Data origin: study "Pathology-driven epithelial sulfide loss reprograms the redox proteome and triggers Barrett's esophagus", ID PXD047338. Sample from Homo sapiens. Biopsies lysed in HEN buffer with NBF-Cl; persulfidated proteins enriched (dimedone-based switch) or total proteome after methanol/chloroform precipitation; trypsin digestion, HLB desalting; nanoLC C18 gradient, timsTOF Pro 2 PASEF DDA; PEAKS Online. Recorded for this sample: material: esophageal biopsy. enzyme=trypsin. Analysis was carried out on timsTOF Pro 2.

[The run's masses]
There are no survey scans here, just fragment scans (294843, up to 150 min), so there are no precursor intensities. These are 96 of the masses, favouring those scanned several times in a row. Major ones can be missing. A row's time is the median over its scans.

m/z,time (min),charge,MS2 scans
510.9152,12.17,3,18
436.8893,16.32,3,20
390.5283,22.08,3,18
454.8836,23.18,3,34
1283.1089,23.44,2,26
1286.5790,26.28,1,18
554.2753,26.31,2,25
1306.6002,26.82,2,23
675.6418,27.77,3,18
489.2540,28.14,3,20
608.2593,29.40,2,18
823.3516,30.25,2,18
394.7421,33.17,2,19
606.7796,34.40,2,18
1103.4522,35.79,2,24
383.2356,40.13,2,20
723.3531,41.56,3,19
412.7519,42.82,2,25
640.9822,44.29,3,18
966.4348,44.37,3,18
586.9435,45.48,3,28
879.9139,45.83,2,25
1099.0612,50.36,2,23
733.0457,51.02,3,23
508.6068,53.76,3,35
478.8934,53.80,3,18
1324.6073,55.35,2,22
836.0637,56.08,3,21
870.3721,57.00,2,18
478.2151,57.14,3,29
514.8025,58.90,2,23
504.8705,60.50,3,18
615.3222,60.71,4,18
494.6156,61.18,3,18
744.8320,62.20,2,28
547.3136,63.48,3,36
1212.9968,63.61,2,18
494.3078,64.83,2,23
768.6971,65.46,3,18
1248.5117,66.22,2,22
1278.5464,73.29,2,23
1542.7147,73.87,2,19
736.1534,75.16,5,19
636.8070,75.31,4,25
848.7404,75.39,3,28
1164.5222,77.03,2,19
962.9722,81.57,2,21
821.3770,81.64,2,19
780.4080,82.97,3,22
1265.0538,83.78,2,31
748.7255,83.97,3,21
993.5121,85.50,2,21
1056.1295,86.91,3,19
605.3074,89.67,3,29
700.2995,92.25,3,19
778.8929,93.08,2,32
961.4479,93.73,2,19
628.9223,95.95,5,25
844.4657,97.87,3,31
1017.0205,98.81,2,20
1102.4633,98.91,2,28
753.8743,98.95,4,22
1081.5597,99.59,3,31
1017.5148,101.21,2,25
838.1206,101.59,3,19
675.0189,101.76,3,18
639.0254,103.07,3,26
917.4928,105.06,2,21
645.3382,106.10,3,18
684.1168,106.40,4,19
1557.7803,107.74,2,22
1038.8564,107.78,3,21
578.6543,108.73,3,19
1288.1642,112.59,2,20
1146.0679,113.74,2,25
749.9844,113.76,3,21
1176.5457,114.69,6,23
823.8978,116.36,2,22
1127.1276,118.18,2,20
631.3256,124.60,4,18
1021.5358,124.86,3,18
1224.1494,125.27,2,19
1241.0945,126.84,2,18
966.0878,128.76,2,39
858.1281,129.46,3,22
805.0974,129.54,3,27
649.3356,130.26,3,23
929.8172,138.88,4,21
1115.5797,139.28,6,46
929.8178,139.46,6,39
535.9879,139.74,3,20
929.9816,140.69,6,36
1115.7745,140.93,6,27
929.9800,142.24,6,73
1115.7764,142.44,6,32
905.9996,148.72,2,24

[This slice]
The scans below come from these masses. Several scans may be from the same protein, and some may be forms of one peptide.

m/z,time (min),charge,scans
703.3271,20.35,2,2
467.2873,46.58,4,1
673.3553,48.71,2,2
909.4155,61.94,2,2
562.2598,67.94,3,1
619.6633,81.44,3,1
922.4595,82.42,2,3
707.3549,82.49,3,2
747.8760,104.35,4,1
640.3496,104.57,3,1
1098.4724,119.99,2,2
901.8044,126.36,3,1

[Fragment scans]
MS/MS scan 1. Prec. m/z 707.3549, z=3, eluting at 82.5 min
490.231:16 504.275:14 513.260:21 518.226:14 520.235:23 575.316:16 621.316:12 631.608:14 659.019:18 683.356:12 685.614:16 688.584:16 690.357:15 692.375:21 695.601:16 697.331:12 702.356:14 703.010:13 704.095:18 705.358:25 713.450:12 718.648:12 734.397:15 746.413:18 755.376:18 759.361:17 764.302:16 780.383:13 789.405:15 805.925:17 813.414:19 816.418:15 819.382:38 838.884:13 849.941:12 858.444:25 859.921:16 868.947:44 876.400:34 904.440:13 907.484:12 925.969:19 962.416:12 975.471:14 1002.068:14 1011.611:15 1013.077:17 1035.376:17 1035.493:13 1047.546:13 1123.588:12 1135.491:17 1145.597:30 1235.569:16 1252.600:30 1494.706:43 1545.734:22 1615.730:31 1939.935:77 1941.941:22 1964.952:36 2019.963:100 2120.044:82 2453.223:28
Call: VGNIEIKDLM[+31.9898]VGDEASELR
Confidence in the match: very low
Next best: none
Protein: Actin-related protein 2 (ACTR2, P61160), if the peptide is right
Labelled peaks: y4 504.275; b5 513.260; y5 575.316; y7 819.382; y15-H2O^2 859.921; y8 876.400; y9 975.471; b10 1145.597; y13 1494.706; b14 1545.734; p 2120.044

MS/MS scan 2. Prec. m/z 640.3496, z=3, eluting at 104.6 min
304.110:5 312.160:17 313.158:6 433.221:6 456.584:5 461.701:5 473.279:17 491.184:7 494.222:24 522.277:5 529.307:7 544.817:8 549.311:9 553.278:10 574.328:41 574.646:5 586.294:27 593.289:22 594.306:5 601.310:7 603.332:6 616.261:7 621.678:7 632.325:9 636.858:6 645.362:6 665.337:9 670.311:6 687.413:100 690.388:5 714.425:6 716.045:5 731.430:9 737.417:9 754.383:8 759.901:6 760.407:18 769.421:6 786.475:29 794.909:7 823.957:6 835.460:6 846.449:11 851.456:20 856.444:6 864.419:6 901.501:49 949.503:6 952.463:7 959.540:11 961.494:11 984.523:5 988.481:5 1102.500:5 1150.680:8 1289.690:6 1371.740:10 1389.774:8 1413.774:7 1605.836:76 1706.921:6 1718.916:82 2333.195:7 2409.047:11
Call: SIISETSNKIDAEIASLK
Confidence in the match: high
Next best: none
Protein: Coiled-coil domain-containing protein 90B, mitochondrial (CCDC90B, Q9GZT6)
Labelled peaks: b11-NH3^2 586.294; y7 731.430; y14^2 759.901; y15-NH3^2 794.909; y8 846.449; y16-NH3^2 851.456; y9 959.540; y13-H2O 1371.740; y13 1389.774; y15 1605.836; y16 1718.916

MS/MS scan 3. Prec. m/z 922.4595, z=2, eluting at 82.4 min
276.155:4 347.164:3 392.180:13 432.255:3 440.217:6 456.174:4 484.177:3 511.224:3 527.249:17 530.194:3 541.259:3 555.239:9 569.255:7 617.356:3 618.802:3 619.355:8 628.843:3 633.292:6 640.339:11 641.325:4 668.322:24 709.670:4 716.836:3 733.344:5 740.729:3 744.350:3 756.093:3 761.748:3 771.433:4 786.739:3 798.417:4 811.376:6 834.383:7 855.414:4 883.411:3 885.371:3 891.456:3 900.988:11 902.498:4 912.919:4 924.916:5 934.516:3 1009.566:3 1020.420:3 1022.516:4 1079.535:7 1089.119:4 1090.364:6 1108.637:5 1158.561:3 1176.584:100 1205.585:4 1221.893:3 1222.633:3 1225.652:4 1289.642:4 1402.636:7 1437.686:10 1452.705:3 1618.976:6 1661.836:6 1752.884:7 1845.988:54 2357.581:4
Call: VEYYIPGSTTNPEVFK
Confidence in the match: high
Next best: none
Protein: CUB domain-containing protein 1 (CDCP1, Q9H5V8)
Labelled peaks: b3 392.180; int. YYI 440.217; int. EYY 456.174; a4 527.249; b4 555.239; int. EYYI 569.255; y5 619.355; b5 668.322; y9 1022.516; y10 1079.535; y11-H2O 1158.561; y11 1176.584

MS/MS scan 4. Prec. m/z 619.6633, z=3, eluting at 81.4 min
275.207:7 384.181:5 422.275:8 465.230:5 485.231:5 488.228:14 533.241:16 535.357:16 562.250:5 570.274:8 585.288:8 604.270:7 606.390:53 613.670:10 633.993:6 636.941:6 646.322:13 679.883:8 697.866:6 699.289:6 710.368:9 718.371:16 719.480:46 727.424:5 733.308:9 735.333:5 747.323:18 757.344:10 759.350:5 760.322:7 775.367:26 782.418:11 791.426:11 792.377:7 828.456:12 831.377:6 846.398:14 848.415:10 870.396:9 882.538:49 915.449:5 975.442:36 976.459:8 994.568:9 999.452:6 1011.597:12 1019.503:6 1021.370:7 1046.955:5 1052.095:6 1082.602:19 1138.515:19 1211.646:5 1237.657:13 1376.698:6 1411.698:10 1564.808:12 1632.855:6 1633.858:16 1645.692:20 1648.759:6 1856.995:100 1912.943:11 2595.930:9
Call: M[+15.9949]KQELEAEYLAIFKK
Confidence in the match: very high
Next best: none
Protein: Sorting nexin-6 (SNX6, Q9UNH7) (or a close relative)
Labelled peaks: y2 275.207; y3 422.275; b8^2 488.228; b4 533.241; y4 535.357; y5 606.390; p-H2O^3 613.670; b5 646.322; b12^2 718.371; y6 719.480; b6-H2O 757.344; b6 775.367; y13-H2O^2 782.418; y13^2 791.426; b7 846.398; y7 882.538; b8 975.442; y8-NH3 994.568; y8 1011.597; b9 1138.515; y10 1211.646; y13-NH3 1564.808

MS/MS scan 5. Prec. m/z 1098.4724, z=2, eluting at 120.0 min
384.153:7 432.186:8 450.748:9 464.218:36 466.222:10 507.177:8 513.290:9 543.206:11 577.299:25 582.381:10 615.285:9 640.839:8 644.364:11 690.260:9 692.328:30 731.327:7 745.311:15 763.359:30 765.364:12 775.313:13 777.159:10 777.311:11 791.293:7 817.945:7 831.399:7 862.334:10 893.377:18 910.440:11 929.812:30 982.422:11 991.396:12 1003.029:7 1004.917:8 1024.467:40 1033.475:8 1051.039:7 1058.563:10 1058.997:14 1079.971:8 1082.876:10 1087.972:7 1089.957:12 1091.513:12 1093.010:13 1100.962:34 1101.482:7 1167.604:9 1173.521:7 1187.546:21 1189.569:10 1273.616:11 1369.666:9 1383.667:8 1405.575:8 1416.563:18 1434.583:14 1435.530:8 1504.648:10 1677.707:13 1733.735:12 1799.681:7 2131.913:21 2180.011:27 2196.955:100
Call: ETASGDVDSFYNFADIQM[+15.9949]GI
Confidence in the match: high
Next best: none
Protein: Protein XRP2 (RP2, O75695)
Labelled peaks: y4 464.218; b6-H2O 543.206; y5 577.299; y6 692.328; y7 763.359; b8 775.313; b9 862.334; y8 910.440; b10-H2O 991.396; y9 1024.467; p-NH3^2 1089.957; y10 1187.546; b13-NH3 1416.563; b14 1504.648; y15-NH3 1733.735

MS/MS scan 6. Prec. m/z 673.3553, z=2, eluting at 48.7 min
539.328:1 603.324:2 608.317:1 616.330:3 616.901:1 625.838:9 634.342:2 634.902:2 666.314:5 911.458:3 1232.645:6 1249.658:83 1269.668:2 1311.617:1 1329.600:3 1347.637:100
Call: unidentified

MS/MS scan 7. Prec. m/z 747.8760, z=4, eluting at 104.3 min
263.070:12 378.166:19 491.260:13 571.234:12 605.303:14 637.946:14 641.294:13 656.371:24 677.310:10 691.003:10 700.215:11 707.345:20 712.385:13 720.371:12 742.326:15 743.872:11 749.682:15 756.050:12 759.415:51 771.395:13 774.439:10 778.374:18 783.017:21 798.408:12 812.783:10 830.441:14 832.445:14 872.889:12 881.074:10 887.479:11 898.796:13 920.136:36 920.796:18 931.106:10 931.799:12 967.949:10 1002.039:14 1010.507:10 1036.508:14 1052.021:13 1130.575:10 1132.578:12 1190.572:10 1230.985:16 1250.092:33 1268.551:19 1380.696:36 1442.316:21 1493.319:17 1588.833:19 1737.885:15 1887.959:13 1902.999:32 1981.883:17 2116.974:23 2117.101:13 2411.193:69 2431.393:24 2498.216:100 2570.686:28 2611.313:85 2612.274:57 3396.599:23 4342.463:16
Call: TEFLSFM[+15.9949]NTELAAFTKNQKDPGVLDR
Confidence in the match: high
Next best: none
Protein: Protein S100-A11 (S100A11, P31949)
Labelled peaks: b3 378.166; int. FTKN 491.260; y6 656.371; b6-H2O 707.345; y13^2 759.415; y7 771.395; b20^3 778.374; y15^2 830.441; y24^3 920.136; y18^2 1002.039; y9-NH3 1010.507; b18-H2O^2 1036.508; y20^2 1132.578; y14 1588.833; y19 2117.101; y21 2411.193; y22 2498.216; y23 2611.313

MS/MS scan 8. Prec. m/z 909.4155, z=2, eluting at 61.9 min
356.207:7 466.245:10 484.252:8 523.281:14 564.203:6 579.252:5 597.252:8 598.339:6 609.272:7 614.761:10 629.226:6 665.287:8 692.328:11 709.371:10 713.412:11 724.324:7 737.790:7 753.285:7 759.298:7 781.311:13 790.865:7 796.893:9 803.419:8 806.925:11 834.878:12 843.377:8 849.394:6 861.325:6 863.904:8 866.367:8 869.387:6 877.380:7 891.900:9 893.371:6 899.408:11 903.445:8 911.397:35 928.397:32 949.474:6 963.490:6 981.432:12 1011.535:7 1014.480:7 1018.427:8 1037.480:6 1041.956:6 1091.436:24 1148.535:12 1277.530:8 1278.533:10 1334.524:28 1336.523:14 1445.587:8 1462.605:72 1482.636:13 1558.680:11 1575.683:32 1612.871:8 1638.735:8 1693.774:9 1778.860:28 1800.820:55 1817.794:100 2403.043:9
Call: ELIQGGEYFSDEQM[+15.9949]R
Confidence in the match: high
Next best: none
Protein: Coiled-coil domain-containing protein 97 (CCDC97, Q96F63)
Labelled peaks: b5-H2O 523.281; y4 579.252; y6 781.311; y7 928.397; b9 1037.480; y8 1091.436; y10 1277.530; y10 isotope 1278.533; y11 1334.524; y12-NH3 1445.587; y12 1462.605; y13 1575.683; p 1817.794

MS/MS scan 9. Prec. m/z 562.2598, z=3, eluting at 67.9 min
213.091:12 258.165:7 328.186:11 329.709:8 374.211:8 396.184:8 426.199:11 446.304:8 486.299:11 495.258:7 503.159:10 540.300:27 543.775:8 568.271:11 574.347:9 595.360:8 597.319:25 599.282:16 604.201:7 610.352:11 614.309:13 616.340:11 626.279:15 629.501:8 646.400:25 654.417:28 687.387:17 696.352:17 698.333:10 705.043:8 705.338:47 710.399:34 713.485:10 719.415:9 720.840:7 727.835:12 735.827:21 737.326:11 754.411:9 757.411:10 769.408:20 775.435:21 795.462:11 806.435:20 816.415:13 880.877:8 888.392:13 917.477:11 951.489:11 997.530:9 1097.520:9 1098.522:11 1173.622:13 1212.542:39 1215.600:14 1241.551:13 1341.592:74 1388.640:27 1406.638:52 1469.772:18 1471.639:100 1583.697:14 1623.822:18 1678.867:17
Call: TLEEDEEELFKM[+15.9949]R
Confidence in the match: very high
Next best: none
Protein: Ran-specific GTPase-activating protein (RANBP1, P43487)
Labelled peaks: y4 597.319; y5-CH4SO 646.400; y5 710.399; y11^2 735.827; y8 1097.520; y8 isotope 1098.522; y9 1212.542; y10 1341.592; y11-CH4SO 1406.638; y12 1583.697

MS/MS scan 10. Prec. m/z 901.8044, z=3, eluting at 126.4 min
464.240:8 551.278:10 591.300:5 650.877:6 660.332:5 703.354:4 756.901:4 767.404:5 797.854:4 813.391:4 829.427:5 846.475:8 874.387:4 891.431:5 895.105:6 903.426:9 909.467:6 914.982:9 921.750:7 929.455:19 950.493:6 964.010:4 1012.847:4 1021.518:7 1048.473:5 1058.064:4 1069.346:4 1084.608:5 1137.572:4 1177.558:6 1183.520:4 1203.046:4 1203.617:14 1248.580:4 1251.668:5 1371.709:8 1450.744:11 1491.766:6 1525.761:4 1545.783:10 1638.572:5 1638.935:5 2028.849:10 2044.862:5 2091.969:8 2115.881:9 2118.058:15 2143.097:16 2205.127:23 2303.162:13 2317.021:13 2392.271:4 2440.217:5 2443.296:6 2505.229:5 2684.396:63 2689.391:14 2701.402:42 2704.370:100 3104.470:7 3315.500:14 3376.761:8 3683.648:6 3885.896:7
Call: QGLTVSFIPYFKEEGVFTVTPDTK
Confidence in the match: low
Next best: none
Protein: CUB domain-containing protein 1 (CDCP1, Q9H5V8), if the peptide is right
Labelled peaks: b8 846.475; y8-NH3 891.431; y16^2 929.455; y13 1450.744; y18 2118.058; b19 2143.097; y19 2205.127

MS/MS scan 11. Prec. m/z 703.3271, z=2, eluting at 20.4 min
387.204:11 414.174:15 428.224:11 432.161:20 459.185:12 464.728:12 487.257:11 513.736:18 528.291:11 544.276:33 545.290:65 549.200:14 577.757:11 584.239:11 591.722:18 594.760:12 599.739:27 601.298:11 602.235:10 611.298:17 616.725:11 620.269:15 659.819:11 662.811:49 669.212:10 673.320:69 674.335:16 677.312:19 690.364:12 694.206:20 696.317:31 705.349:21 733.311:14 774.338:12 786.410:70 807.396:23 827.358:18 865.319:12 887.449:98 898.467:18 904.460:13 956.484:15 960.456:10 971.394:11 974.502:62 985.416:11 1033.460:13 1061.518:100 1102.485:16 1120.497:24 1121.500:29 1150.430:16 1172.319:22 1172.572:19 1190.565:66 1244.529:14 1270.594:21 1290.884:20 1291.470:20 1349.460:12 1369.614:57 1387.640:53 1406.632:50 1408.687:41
Call: SQESSTLEGGPSAR
Confidence in the match: very high
Next best: none
Protein: Protein phosphatase 1 regulatory subunit 12C (PPP1R12C, Q9BZL4)
Labelled peaks: y5 487.257; y6 544.276; b6-H2O 602.235; y13^2 659.819; y7 673.320; y8 786.410; y9 887.449; y10-H2O 956.484; y10 974.502; y11 1061.518; y12-H2O 1172.572; y12 1190.565

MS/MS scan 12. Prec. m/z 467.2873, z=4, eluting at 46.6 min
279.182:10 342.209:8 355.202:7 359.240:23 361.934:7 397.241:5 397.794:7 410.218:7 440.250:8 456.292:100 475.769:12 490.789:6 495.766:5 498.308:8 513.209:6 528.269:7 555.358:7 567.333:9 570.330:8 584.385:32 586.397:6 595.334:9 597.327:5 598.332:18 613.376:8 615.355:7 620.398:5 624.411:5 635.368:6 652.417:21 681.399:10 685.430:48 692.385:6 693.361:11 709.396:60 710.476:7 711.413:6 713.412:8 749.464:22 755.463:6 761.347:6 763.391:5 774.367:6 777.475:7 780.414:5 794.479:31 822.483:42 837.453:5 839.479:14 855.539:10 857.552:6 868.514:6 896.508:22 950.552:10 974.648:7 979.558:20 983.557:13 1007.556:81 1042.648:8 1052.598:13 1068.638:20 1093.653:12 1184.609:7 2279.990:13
Call: VELRSLEKIISQLPLK
Confidence in the match: high
Next best: none
Protein: Coiled-coil domain-containing protein 18 (CCDC18, Q5T9S5)
Labelled peaks: b3 342.209; y8^2 456.292; b4 498.308; b5-H2O 567.333; b6-NH3 681.399; y6 685.430; b13^2 755.463; b9 1068.638

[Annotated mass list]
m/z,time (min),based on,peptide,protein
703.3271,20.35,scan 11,SQESSTLEGGPSAR,PPP1R12C
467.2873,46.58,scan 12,VELRSLEKIISQLPLK,CCDC18
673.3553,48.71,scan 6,no label,-
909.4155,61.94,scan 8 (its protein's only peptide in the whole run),ELIQGGEYFSDEQM[+15.9949]R,CCDC97 (rests on one peptide)
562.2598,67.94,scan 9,TLEEDEEELFKM[+15.9949]R,RANBP1
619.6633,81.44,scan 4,M[+15.9949]KQELEAEYLAIFKK,SNX6 (or a close relative)
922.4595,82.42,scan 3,VEYYIPGSTTNPEVFK,CDCP1
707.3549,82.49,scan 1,VGNIEIKDLM[+31.9898]VGDEASELR (only a guess),"ACTR2, if the peptide is right"
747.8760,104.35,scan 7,TEFLSFM[+15.9949]NTELAAFTKNQKDPGVLDR,S100A11
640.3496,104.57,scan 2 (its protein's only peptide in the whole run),SIISETSNKIDAEIASLK,CCDC90B (rests on one peptide)
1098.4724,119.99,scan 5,ETASGDVDSFYNFADIQM[+15.9949]GI,RP2
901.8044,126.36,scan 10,QGLTVSFIPYFKEEGVFTVTPDTK (uncertain),"CDCP1, if the peptide is right"